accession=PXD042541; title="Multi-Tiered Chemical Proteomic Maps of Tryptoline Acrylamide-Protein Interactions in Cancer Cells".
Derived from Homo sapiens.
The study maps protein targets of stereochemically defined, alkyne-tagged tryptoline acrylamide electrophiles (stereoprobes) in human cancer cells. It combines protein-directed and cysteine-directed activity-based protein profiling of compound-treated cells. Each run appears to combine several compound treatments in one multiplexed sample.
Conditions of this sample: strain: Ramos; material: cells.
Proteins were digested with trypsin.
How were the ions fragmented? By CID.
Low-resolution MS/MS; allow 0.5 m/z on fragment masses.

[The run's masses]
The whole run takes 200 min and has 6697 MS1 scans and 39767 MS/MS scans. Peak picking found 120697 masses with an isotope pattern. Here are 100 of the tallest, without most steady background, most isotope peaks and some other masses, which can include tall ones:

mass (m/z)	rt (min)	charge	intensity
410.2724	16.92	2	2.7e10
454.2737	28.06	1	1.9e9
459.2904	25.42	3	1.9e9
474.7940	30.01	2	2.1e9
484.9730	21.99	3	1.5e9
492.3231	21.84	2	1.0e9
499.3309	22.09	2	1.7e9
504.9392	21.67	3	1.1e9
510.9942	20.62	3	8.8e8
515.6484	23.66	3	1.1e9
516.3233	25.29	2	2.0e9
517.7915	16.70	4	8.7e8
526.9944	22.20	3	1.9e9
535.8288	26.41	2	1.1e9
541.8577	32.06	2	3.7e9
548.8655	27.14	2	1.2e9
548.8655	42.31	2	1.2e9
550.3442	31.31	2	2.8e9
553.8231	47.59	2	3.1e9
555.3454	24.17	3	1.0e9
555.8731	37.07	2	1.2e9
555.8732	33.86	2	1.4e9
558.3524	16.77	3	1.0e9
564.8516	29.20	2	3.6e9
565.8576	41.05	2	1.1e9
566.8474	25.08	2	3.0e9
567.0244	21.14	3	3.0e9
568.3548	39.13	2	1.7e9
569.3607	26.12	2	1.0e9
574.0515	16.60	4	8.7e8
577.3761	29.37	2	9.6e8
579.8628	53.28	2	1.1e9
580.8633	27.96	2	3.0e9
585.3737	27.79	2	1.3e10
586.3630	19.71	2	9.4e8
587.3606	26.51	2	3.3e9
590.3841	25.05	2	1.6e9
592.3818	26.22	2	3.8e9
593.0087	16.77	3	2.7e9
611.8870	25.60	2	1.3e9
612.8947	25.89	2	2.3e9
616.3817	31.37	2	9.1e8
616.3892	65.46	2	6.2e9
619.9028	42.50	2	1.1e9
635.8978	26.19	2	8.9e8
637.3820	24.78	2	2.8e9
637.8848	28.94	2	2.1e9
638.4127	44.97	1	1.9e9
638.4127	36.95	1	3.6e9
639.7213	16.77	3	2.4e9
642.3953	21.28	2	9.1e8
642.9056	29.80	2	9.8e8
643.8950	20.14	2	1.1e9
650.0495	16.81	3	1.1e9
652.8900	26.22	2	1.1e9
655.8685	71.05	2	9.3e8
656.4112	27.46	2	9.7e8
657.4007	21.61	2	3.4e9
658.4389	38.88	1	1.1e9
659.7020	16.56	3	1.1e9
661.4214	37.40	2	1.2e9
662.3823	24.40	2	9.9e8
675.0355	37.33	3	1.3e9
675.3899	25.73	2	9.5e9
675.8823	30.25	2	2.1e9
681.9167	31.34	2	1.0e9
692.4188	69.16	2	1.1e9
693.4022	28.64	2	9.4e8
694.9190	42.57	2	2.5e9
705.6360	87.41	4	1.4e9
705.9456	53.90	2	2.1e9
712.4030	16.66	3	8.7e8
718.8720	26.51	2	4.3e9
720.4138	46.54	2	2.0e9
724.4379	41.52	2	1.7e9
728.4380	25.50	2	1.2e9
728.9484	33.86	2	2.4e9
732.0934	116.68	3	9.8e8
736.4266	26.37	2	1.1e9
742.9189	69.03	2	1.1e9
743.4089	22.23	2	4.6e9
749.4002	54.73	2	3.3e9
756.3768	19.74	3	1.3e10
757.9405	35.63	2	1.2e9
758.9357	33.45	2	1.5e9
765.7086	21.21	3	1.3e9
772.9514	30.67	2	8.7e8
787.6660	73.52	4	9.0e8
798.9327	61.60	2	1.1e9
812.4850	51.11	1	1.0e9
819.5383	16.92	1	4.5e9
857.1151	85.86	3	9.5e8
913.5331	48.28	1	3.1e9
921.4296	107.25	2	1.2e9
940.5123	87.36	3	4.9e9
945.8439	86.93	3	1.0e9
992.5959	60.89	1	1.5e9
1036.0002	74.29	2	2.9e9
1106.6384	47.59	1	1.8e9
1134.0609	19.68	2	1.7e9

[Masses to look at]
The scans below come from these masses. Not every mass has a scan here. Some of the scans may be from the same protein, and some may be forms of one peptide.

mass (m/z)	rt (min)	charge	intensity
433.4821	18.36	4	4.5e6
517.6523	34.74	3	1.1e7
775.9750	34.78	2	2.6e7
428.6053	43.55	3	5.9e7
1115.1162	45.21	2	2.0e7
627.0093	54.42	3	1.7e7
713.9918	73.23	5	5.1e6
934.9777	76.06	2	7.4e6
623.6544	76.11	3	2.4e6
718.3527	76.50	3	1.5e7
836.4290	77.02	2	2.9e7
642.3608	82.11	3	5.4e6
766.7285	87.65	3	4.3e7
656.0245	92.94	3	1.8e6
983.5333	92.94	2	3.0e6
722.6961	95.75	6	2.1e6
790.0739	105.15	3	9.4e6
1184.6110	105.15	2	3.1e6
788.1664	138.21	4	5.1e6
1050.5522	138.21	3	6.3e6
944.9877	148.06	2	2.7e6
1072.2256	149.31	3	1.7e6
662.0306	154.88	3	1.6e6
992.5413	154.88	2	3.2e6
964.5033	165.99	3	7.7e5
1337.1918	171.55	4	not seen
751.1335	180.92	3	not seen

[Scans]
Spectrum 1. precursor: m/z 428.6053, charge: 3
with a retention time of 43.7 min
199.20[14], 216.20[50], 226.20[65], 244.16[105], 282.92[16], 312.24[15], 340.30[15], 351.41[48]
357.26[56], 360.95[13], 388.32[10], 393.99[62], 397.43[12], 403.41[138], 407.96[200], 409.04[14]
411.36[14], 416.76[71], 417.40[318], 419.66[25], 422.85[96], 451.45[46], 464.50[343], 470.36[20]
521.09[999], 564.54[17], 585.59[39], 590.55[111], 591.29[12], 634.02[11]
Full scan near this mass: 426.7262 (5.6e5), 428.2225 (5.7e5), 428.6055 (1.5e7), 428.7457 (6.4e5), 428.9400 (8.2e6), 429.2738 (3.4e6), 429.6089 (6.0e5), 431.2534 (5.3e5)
Peptide call: (tmtpro)-GAGLVMK(tmtpro) - medium, 80%
From: DnaJ homolog subfamily C member 13 (DNAJC13, O75165) (or a close relative), if the peptide is right
Labelled peaks: 451.45 y1 +K(tmtpro), 226.20 y1^2, 417.40 b6^2, 422.85 precursor-H2O^3

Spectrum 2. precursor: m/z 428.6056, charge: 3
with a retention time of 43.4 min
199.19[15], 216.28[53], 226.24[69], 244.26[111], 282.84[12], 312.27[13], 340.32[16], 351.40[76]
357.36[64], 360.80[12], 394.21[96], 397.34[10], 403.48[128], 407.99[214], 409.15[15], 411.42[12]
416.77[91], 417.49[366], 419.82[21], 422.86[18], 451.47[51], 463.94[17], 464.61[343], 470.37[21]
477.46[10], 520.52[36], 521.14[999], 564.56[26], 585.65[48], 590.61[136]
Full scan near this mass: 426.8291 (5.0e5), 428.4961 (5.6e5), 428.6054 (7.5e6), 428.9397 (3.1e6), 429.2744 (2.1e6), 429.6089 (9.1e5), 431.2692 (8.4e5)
Peptide call: (tmtpro)-GAGLVMK(tmtpro) - medium, 75%
From: DnaJ homolog subfamily C member 13 (DNAJC13, O75165) (or a close relative), if the peptide is right
Labelled peaks: 451.47 y1 +K(tmtpro), 226.24 y1^2, 417.49 b6^2

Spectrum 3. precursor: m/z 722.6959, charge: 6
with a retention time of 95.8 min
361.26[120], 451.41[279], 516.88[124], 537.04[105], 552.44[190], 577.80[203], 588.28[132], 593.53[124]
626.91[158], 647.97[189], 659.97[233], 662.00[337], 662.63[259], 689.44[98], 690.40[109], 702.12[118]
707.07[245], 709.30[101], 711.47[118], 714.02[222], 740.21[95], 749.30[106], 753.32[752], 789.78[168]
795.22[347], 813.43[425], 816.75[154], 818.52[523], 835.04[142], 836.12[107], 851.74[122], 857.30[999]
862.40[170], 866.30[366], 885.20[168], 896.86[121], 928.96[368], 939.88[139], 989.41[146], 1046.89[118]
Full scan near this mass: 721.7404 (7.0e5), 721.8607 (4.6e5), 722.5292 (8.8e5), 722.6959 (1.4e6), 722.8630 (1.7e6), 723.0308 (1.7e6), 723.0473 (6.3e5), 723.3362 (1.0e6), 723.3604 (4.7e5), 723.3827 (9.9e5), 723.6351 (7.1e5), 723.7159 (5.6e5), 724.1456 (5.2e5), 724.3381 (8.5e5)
Peptide call: (tmtpro)-SDEIHWLHPQMTVGEVQDK(tmtpro)YEC(cam)LHVEAEWR at M+1 - fairly high, 85%
From: Protein-tyrosine kinase 2-beta (PTK2B, Q14289)
Labelled peaks: 361.26 y2 +WR, 690.40 y5 +EAE, 818.52 y17^3, 749.30 b4, 537.04 b6^2 +HW, 593.53 b7^2 +L, 662.00 b8^2 +H

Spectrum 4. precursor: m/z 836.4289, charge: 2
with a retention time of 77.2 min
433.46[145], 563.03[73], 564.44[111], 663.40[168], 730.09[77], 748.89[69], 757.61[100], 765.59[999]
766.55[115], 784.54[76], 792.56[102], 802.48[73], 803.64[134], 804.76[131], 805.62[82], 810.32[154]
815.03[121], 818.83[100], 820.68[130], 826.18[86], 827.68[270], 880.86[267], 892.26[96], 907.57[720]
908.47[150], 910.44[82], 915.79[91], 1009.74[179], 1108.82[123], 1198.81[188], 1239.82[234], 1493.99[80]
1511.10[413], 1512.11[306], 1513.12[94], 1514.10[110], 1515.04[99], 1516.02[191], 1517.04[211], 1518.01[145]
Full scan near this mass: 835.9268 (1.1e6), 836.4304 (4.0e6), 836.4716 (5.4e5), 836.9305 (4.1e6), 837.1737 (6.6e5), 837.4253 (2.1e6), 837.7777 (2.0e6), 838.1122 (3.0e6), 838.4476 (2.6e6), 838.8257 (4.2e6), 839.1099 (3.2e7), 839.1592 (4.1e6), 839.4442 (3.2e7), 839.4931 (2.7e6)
Peptide call: (tmtpro)-QMVEDYQWLR - high, 99%
From: Protein-tyrosine kinase 2-beta (PTK2B, Q14289)
Labelled peaks: 765.59 y5, 1009.74 y7 +ED, 1108.82 y8 +V, 1239.82 y9 +M, 433.46 b1 +(tmtpro)-Q, 564.44 b2 +M, 663.40 b3 +V, 792.56 b4 +E, 907.57 b5 +D, 1198.81 b7 +YQ, 827.68 precursor-H2O^2, 766.55 y5+i, 908.47 b5+i

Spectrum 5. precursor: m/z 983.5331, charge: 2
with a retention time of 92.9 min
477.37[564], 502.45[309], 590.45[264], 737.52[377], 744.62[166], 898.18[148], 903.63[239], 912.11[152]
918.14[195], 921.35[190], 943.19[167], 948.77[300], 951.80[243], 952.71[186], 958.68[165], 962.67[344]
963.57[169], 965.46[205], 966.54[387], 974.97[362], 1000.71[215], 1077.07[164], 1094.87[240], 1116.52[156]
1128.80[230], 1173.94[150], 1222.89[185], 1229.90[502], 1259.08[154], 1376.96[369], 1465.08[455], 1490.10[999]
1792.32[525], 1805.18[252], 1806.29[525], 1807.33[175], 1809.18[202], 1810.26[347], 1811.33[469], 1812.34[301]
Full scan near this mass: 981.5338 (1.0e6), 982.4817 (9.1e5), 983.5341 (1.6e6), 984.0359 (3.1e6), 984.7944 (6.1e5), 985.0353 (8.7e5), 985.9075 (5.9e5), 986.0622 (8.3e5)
Peptide call: (tmtpro)-GDLFTQQQLEVLDR - high, 99%
From: Paired box protein Pax-5 (PAX5, Q02548)
Labelled peaks: 502.45 y4, 744.62 y6 +LE, 1000.71 y8 +QQ, 1128.80 y9 +Q, 1229.90 y10 +T, 1376.96 y11 +F, 1490.10 y12 +L, 477.37 b2 +(tmtpro)-GD, 590.45 b3 +L, 737.52 b4 +F, 966.54 b6 +TQ, 1094.87 b7 +Q, 1222.89 b8 +Q, 1465.08 b10 +LE, 1792.32 b13 +VLD, 948.77 b6-H2O, 974.97 precursor-H2O^2

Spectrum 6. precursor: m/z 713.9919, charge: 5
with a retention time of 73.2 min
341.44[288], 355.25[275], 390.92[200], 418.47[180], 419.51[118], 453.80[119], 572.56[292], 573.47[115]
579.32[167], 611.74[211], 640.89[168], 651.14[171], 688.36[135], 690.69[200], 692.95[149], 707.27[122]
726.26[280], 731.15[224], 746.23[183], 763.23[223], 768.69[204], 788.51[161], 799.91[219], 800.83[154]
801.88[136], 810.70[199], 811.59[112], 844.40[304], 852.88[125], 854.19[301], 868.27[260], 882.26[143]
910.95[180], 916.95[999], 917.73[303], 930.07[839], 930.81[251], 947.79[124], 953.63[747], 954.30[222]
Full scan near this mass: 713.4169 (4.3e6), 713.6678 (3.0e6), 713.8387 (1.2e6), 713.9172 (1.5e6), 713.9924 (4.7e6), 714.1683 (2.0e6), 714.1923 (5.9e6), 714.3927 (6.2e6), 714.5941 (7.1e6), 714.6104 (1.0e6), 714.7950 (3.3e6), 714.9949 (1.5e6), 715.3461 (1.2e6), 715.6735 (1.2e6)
Peptide call: (tmtpro)-LPGHAGSINEVAFHPDEPIIISASSDK(tmtpro)R - high, 99%
From: U5 small nuclear ribonucleoprotein 40 kDa protein (SNRNP40, Q96DI7)
Labelled peaks: 746.23 y11^2, 810.70 y12^2 +E, 953.63 y24^3, 418.47 b1 +(tmtpro)-L, 572.56 b3 +PG, 355.25 b4^2 +H, 390.92 b5^2 +A, 690.69 b11^2, 692.95 b17^3, 640.89 b10^2 or y9^2, 868.27 b14^2 or y13^2, 916.95 y14^2 or b15^2, 573.47 b3+i

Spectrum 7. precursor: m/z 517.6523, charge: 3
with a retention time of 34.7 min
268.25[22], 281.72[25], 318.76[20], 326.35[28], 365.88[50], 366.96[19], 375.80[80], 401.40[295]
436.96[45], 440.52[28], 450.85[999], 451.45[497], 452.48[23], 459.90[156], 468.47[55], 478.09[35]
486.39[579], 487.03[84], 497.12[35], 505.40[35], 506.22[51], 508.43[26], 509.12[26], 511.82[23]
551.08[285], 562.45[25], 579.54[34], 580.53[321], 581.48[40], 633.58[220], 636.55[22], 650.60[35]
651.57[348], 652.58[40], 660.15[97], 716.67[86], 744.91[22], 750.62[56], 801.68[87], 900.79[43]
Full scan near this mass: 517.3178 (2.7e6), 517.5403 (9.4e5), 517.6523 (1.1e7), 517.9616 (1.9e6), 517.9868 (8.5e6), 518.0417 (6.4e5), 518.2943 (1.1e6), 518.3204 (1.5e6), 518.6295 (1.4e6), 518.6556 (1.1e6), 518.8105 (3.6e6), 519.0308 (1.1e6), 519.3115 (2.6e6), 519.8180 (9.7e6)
Peptide call: (tmtpro)-SLQPAVAEK(tmtpro) - high, 99%
From: Nuclear pore complex protein Nup214 (NUP214, P35658)
Labelled peaks: 451.45 y1 +K(tmtpro), 580.53 y2 +E, 651.57 y3 +A, 326.35 y3^2, 750.62 y4 +V, 375.80 y4^2, 459.90 y6^2 +PA, 505.40 b2 +(tmtpro)-SL, 633.58 b3 +Q, 365.88 b4^2 +P, 801.68 b5 +A, 401.40 b5^2, 900.79 b6 +V, 450.85 b6^2, 486.39 b7^2 +A, 551.08 b8^2 +E, 562.45 y2-H2O, 452.48 y1+i, 581.48 y2+i, 652.58 y3+i

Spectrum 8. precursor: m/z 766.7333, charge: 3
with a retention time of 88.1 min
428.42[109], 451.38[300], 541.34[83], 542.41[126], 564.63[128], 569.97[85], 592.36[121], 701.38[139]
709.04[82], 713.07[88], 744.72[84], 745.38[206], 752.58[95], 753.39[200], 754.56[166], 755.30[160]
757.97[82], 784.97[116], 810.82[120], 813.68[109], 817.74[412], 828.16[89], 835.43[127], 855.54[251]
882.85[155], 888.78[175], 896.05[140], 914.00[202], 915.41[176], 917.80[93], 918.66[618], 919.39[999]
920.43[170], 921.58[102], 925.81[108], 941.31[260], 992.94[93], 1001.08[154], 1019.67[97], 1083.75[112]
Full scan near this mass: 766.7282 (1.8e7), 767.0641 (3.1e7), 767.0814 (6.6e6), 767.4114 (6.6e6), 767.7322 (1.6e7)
Peptide call: no peptide assigned

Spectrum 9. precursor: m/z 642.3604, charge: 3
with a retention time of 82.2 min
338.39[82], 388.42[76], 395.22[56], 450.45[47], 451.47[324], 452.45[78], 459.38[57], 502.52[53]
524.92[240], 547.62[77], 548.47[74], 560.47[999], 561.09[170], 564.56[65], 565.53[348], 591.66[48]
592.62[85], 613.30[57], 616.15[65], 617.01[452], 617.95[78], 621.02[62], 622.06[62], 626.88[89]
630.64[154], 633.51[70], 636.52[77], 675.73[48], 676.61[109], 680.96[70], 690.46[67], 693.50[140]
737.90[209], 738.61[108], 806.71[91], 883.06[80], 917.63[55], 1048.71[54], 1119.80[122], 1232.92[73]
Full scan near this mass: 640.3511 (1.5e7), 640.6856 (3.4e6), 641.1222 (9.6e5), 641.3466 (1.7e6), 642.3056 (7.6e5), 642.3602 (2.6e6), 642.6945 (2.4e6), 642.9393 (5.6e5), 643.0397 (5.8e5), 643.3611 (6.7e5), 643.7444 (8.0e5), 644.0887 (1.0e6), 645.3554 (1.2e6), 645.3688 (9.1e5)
Peptide call: (tmtpro)-GETPLDMALQNK(tmtpro) - high, 99%
From: Palmitoyltransferase ZDHHC13 (ZDHHC13, Q8IUH4)
Labelled peaks: 451.47 y1 +K(tmtpro), 565.53 y2 +N, 693.50 y3 +Q, 806.71 y4 +L, 592.62 b3 +(tmtpro)-GET, 917.63 b6 +PLD, 459.38 b6^2, 1048.71 b7 +M, 524.92 b7^2, 1119.80 b8 +A, 560.47 b8^2, 1232.92 b9 +L, 617.01 b9^2, 680.96 b10^2 +Q, 737.90 b11^2 +N, 547.62 y2-H2O, 675.73 y3-H2O, 676.61 y3-NH3, 450.45 b6-H2O^2, 564.56 a3, 452.45 y1+i

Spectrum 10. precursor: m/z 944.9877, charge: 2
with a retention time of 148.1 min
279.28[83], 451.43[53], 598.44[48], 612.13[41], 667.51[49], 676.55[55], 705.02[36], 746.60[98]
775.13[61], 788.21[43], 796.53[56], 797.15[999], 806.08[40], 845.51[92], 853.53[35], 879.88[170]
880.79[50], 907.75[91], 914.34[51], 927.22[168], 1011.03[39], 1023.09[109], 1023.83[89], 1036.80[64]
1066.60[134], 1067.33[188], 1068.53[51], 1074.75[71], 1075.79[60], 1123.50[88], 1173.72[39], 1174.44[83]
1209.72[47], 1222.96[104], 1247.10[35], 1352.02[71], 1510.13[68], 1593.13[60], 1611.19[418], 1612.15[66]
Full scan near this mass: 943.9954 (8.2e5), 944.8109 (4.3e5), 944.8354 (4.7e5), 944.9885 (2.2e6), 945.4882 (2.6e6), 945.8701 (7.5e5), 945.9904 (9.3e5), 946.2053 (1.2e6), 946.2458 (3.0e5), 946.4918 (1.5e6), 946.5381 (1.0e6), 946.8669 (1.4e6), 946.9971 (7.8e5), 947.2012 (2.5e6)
Peptide call: (tmtpro)-VQYLVEWEGTTPY - high, 99%
From: PHD finger protein 19 (PHF19, Q5T6S3)
Labelled peaks: 279.28 y2 +PY, 667.51 y6, 853.53 y7 +W, 907.75 b5, 1036.80 b6 +E, 1222.96 b7 +W, 1352.02 b8 +E, 1510.13 b10 +GT, 1611.19 b11 +T, 1593.13 b11-H2O, 879.88 a5, 1612.15 b11+i

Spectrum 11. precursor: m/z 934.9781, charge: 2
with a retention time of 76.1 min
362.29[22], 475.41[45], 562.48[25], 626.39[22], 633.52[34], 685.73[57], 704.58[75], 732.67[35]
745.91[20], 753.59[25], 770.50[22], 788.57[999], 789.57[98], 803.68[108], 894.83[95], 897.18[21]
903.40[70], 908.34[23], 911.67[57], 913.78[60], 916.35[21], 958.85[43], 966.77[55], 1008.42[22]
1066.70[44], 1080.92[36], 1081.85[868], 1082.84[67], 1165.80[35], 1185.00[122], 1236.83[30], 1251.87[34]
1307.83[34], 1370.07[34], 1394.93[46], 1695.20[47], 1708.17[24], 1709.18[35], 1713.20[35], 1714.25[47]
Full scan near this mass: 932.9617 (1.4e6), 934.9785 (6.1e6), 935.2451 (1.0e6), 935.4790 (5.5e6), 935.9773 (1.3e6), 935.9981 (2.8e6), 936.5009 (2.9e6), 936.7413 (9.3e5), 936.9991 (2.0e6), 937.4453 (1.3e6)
Peptide call: (tmtpro)-GISAAVYDPQSWDR - high, 99%
From: Trafficking kinesin-binding protein 1 (TRAK1, Q9UPV9)
Labelled peaks: 788.57 y6, 903.40 y7 +D, 1066.70 y8 +Y, 1165.80 y9 +V, 1236.83 y10 +A, 1307.83 y11 +A, 1394.93 y12 +S, 362.29 b1 +(tmtpro)-G, 475.41 b2 +I, 562.48 b3 +S, 633.52 b4 +A, 704.58 b5 +A, 803.68 b6 +V, 966.77 b7 +Y, 1081.85 b8 +D, 1695.20 b13, 770.50 y6-H2O, 789.57 y6+i, 1082.84 b8+i

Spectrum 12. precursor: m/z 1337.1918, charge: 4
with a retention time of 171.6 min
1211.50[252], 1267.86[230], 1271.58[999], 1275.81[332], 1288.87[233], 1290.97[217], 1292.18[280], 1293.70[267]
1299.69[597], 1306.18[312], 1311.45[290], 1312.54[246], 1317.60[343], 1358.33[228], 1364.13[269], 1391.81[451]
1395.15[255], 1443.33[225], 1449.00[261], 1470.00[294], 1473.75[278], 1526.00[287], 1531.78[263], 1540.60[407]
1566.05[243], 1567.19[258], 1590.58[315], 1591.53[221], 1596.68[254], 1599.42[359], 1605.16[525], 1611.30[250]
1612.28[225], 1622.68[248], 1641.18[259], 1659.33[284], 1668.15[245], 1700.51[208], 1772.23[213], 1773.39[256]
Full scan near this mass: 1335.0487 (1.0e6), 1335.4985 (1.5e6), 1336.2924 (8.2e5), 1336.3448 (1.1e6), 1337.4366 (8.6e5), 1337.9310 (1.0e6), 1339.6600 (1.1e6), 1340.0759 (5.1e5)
Peptide call: not identified

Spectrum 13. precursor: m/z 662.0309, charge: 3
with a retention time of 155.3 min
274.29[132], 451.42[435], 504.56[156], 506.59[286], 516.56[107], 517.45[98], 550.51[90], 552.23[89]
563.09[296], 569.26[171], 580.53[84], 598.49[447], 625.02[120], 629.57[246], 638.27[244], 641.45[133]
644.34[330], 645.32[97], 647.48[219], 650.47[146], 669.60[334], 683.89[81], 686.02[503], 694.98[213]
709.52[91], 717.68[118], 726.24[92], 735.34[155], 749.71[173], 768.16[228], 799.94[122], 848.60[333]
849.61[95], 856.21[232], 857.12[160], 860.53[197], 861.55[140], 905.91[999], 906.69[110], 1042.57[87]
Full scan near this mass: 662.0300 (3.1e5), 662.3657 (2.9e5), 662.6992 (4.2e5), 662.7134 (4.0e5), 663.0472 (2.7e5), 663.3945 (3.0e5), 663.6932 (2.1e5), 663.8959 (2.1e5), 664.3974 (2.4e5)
Peptide call: (tmtpro)-TDDLVYLNVMELVR - fairly high, 90%
From: Protein-tyrosine kinase 2-beta (PTK2B, Q14289)
Labelled peaks: 274.29 y2 +VR, 516.56 y4 +EL, 647.48 y5 +M, 860.53 y7 +NV, 569.26 y9^2 +YL, 848.60 b5, 563.09 b7^2 +YL, 669.60 b9^2 +NV, 856.21 b12^2 +MEL, 905.91 b13^2 +V, 849.61 b5+i, 861.55 y7+i

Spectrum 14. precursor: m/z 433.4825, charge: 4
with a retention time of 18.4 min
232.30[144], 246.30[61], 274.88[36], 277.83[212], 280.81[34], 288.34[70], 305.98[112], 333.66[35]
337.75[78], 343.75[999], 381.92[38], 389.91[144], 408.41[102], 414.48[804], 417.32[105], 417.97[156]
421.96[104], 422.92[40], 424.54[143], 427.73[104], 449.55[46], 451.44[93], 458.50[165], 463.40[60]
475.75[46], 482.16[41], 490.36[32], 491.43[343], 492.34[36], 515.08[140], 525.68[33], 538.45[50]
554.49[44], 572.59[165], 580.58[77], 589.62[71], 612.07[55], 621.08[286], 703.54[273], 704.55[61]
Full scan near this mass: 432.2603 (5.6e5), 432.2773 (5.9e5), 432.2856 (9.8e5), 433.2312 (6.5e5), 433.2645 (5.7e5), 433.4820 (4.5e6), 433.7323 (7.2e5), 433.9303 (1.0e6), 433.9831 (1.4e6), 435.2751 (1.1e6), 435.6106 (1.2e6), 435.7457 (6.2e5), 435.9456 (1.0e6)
Peptide call: (tmtpro)-WPDLHSHHELR - high, 99%
From: Mothers against decapentaplegic homolog 3 (SMAD3, P84022)
Labelled peaks: 288.34 y2 +LR, 417.32 y3 +E, 554.49 y4 +H, 277.83 y4^2, 389.91 y6^2 +SH, 458.50 y7^2 +H, 305.98 y7^3, 515.08 y8^2 +L, 343.75 y8^3, 572.59 y9^2 +D, 621.08 y10^2 +P, 414.48 y10^3, 491.43 b1 +(tmtpro)-W, 703.54 b3 +PD, 589.62 b7^2, 463.40 a1, 492.34 b1+i, 704.55 b3+i

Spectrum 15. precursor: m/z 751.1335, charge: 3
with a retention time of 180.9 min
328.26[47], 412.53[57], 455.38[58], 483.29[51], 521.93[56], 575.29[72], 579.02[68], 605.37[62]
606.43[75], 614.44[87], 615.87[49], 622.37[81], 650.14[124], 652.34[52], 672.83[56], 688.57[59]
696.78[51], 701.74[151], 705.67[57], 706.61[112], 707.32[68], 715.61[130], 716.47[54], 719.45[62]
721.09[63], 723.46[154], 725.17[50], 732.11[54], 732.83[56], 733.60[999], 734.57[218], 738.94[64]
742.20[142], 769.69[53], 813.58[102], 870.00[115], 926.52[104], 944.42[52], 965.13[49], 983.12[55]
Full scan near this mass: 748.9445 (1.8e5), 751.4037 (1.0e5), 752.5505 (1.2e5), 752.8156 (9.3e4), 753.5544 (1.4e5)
Peptide call: (tmtpro)-AGPAALSAAAAAALAAALLLLR - low, 60%
From: Isoform 3 of Protein HTATIP2 (HTATIP2, Q9BUP3-3), if the peptide is right
Labelled peaks: 769.69 y7, 579.02 b11^2, 614.44 b12^2 +A, 650.14 b13^2 +A, 706.61 b14^2 +L, 742.20 b15^2 +A, 870.00 b18^2 +AAL, 926.52 b19^2 or b8-NH3

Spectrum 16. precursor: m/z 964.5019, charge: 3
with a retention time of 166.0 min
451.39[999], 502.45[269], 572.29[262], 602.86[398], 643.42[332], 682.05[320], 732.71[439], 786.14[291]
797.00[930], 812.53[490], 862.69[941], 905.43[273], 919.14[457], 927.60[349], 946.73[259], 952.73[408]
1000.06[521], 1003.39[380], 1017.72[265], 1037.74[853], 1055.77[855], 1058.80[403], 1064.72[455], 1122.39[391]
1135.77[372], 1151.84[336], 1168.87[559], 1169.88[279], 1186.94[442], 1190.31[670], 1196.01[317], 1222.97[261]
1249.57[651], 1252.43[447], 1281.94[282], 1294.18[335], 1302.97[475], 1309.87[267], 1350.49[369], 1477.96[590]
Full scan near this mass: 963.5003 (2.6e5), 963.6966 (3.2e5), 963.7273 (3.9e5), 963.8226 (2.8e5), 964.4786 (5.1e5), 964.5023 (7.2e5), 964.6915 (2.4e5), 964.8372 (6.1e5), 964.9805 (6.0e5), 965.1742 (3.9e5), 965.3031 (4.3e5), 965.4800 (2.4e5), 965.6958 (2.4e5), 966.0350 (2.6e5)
Peptide call: (tmtpro)-TISESELSASATELLQDYM(ox)LTLR - high, 99%
From: Cerebral cavernous malformations 2 protein (CCM2, Q9BSQ5)
Labelled peaks: 502.45 y4, 812.53 y6 +YM(ox), 927.60 y7 +D, 1055.77 y8 +Q, 1168.87 y9 +L, 1281.94 y10 +L, 1064.72 b7, 1151.84 b8 +S, 1309.87 b10 +AS, 862.69 b14^2, 919.14 b15^2 +L, 1122.39 b18^2 +QDY, 1196.01 b19^2 +M(ox), 1252.43 b20^2 +L, 1302.97 b21^2 +T, 905.43 y16-H2O^2, 682.05 b11-H2O^2, 732.71 b12-H2O^2, 797.00 b13-H2O^2, 1350.49 b22-H2O^2, 1186.94 b19-H2O^2 or y21^2, 1169.88 y9+i

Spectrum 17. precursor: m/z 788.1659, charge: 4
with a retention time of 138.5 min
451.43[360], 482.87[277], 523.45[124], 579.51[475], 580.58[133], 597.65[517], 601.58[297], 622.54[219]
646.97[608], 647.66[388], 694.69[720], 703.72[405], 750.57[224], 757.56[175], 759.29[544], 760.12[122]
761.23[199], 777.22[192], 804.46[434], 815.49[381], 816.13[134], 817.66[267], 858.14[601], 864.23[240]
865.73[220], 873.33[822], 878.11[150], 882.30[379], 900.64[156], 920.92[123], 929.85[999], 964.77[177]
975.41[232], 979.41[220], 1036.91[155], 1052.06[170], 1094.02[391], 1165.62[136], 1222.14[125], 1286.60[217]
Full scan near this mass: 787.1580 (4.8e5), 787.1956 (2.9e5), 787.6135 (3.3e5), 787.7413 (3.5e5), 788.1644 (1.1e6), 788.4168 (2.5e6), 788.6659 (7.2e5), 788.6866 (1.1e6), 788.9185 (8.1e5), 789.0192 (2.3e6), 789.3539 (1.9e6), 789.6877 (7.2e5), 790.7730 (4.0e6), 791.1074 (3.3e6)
Peptide call: (tmtpro)-FAVQDVNDVLDLEWDQHLEQK(tmtpro) - high, 99%
From: Nuclear pore complex protein Nup214 (NUP214, P35658)
Labelled peaks: 451.43 y1 +K(tmtpro), 579.51 y2 +Q, 601.58 y7^2, 759.29 y9^2 +EW, 815.49 y10^2 +L, 873.33 y11^2 +D, 929.85 y12^2 +L, 979.41 y13^2 +V, 1036.91 y14^2 +D, 1094.02 y15^2 +N, 523.45 b2 +(tmtpro)-FA, 622.54 b3 +V, 750.57 b4 +Q, 865.73 b5 +D, 964.77 b6 +V, 482.87 b6^2, 703.72 b10^2, 761.23 b11^2 +D, 817.66 b12^2 +L, 882.30 b13^2 +E, 975.41 b14^2 +W, 1286.60 b19^2, 864.23 y11-H2O^2, 694.69 b10-H2O^2 or y8^2, 580.58 y2+i

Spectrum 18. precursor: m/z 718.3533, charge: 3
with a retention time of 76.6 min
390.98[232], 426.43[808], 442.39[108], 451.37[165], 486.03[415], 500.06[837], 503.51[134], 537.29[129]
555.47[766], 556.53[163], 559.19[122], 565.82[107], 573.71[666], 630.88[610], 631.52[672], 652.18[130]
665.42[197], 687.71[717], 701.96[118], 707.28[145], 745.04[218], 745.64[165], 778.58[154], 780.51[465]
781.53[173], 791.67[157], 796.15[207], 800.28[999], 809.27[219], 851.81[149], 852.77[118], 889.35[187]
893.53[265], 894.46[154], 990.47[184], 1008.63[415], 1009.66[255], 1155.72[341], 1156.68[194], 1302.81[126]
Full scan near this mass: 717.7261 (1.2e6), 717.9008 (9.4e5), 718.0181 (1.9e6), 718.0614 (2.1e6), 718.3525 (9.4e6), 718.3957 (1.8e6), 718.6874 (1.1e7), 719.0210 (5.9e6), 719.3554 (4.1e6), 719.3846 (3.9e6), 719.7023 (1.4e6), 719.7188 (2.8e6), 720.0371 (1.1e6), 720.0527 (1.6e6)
Peptide call: (tmtpro)-HIPGAAFFDIDQC(cam)SDR - high, 99%
From: 3-mercaptopyruvate sulfurtransferase (MPST, P25325)
Labelled peaks: 537.29 y4, 665.42 y5 +Q, 893.53 y7 +ID, 1008.63 y8 +D, 1155.72 y9 +F, 1302.81 y10 +F, 652.18 y10^2, 800.28 y14^2, 442.39 b1 +(tmtpro)-H, 555.47 b2 +I, 851.81 b6, 426.43 b6^2, 500.06 b7^2 +F, 573.71 b8^2 +F, 630.88 b9^2 +D, 745.04 b11^2 +ID, 809.27 b12^2 +Q, 889.35 b13^2 +C(cam), 390.98 b5^2 or y6^2, 687.71 b10^2 or y11^2, 780.51 y6 or b5, 556.53 b2+i, 894.46 y7+i, 1009.66 y8+i, 1156.68 y9+i

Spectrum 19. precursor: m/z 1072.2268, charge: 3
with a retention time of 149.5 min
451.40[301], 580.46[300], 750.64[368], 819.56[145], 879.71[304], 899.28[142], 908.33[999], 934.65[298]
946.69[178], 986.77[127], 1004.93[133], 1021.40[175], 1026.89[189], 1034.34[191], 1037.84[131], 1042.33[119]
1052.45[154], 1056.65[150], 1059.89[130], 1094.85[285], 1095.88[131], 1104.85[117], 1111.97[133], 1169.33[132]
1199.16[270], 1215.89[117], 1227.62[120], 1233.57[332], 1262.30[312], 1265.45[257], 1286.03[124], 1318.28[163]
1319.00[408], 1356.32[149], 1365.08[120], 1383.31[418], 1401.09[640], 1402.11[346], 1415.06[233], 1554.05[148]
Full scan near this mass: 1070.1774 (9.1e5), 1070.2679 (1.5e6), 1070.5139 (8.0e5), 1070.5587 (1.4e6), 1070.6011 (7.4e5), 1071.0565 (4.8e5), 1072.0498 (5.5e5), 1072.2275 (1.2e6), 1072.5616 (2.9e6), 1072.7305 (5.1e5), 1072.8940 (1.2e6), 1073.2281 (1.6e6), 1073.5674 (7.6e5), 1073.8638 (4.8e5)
Peptide call: DGIEPGHIPGTVNIPFTDFLSQEGLEK(tmtpro) - fairly high, 90%
From: 3-mercaptopyruvate sulfurtransferase (MPST, P25325)
Labelled peaks: 451.40 y1 +K(tmtpro), 580.46 y2 +E, 750.64 y4 +GL, 879.71 y5 +E, 1094.85 y7 +SQ, 908.33 y13^2, 1401.09 y23^2, 934.65 y23^3, 1034.34 y26^3 +GIE, 819.56 b8, 1004.93 b19^2, 1104.85 b21^2 +LS, 1233.57 b23^2 +QE, 1318.28 b25^2 +GL, 1554.05 y11-NH3, 899.28 y13-H2O^2, 1056.65 b11-H2O, 1052.45 b20-H2O^2, 1095.88 y7+i

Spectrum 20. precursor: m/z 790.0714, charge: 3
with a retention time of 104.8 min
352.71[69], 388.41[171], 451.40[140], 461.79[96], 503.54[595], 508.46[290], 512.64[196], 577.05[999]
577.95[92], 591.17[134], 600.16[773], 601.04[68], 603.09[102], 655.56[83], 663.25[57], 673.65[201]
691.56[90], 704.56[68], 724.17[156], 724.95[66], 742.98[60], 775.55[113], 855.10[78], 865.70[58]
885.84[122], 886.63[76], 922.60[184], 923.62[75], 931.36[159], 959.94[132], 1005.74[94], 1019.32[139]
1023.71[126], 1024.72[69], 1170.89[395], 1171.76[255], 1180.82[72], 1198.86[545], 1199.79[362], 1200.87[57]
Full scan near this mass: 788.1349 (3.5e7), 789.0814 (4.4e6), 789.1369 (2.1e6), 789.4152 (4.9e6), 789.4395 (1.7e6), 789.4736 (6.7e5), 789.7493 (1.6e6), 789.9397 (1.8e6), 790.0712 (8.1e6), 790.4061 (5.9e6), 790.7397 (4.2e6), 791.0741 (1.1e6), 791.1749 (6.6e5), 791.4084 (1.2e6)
Peptide call: (tmtpro)-GSPSAAFTFPDTDDFGK(tmtpro) - high, 99%
From: Tetratricopeptide repeat protein 7A (TTC7A, Q9ULT0)
Labelled peaks: 451.40 y1 +K(tmtpro), 508.46 y2 +G, 655.56 y3 +F, 1198.86 y8, 600.16 y8^2, 673.65 y9^2 +F, 724.17 y10^2 +T, 704.56 b5, 775.55 b6 +A, 388.41 b6^2, 922.60 b7 +F, 1023.71 b8 +T, 512.64 b8^2, 1170.89 b9 +F, 931.36 b15^2, 591.17 y8-H2O^2, 1005.74 b8-H2O, 503.54 b8-H2O^2, 577.05 b9-H2O^2, 923.62 b7+i, 1024.72 b8+i, 1171.76 b9+i, 1199.79 y8+i

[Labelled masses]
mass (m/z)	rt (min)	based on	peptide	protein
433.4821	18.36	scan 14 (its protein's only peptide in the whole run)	(tmtpro)-WPDLHSHHELR	SMAD3 (rests on one peptide)
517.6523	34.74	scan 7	(tmtpro)-SLQPAVAEK(tmtpro)	NUP214
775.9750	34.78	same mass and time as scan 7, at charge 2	(tmtpro)-SLQPAVAEK(tmtpro)	NUP214
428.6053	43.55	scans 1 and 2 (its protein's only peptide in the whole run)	(tmtpro)-GAGLVMK(tmtpro) (uncertain)	DNAJC13 (or a close relative), if the peptide is right (rests on one peptide)
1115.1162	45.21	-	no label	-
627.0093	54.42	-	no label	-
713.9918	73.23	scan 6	(tmtpro)-LPGHAGSINEVAFHPDEPIIISASSDK(tmtpro)R	SNRNP40
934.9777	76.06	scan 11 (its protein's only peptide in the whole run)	(tmtpro)-GISAAVYDPQSWDR	TRAK1 (rests on one peptide)
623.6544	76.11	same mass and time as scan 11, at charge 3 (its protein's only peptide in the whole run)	(tmtpro)-GISAAVYDPQSWDR	TRAK1 (rests on one peptide)
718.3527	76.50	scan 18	(tmtpro)-HIPGAAFFDIDQC(cam)SDR	MPST
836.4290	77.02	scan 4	(tmtpro)-QMVEDYQWLR	PTK2B
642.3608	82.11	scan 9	(tmtpro)-GETPLDMALQNK(tmtpro)	ZDHHC13
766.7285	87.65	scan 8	no label	-
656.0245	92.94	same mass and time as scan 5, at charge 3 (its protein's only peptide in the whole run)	(tmtpro)-GDLFTQQQLEVLDR	PAX5 (rests on one peptide)
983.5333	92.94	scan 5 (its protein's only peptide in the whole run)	(tmtpro)-GDLFTQQQLEVLDR	PAX5 (rests on one peptide)
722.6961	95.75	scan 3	(tmtpro)-SDEIHWLHPQMTVGEVQDK(tmtpro)YEC(cam)LHVEAEWR at M+1	PTK2B
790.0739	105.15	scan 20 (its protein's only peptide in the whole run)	(tmtpro)-GSPSAAFTFPDTDDFGK(tmtpro)	TTC7A (rests on one peptide)
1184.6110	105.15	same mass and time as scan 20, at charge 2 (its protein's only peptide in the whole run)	(tmtpro)-GSPSAAFTFPDTDDFGK(tmtpro)	TTC7A (rests on one peptide)
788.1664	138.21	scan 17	(tmtpro)-FAVQDVNDVLDLEWDQHLEQK(tmtpro)	NUP214
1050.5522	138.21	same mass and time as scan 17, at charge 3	(tmtpro)-FAVQDVNDVLDLEWDQHLEQK(tmtpro)	NUP214
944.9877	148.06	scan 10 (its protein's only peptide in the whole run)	(tmtpro)-VQYLVEWEGTTPY	PHF19 (rests on one peptide)
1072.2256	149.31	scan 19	DGIEPGHIPGTVNIPFTDFLSQEGLEK(tmtpro)	MPST
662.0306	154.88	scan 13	(tmtpro)-TDDLVYLNVMELVR	PTK2B
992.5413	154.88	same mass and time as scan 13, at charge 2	(tmtpro)-TDDLVYLNVMELVR	PTK2B
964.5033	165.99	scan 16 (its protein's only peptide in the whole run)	(tmtpro)-TISESELSASATELLQDYM(ox)LTLR	CCM2 (rests on one peptide)
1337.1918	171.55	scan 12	no label	-
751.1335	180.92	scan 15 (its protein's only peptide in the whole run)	(tmtpro)-AGPAALSAAAAAALAAALLLLR (uncertain)	HTATIP2, if the peptide is right (rests on one peptide)

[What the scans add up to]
- Scans 3, 4 and 13: 3 peptides of Protein-tyrosine kinase 2-beta (PTK2B, Q14289). These scans cover residues 99-128, 814-823 and 876-889 of its 1009 residues.
- Scans 7 and 17: 2 peptides of Nuclear pore complex protein Nup214 (NUP214, P35658). These scans cover residues 683-691 and 823-843 of its 2090 residues.
- Scans 18 and 19: 2 peptides of 3-mercaptopyruvate sulfurtransferase (MPST, P25325). These scans cover residues 53-68 and 198-224 of its 297 residues.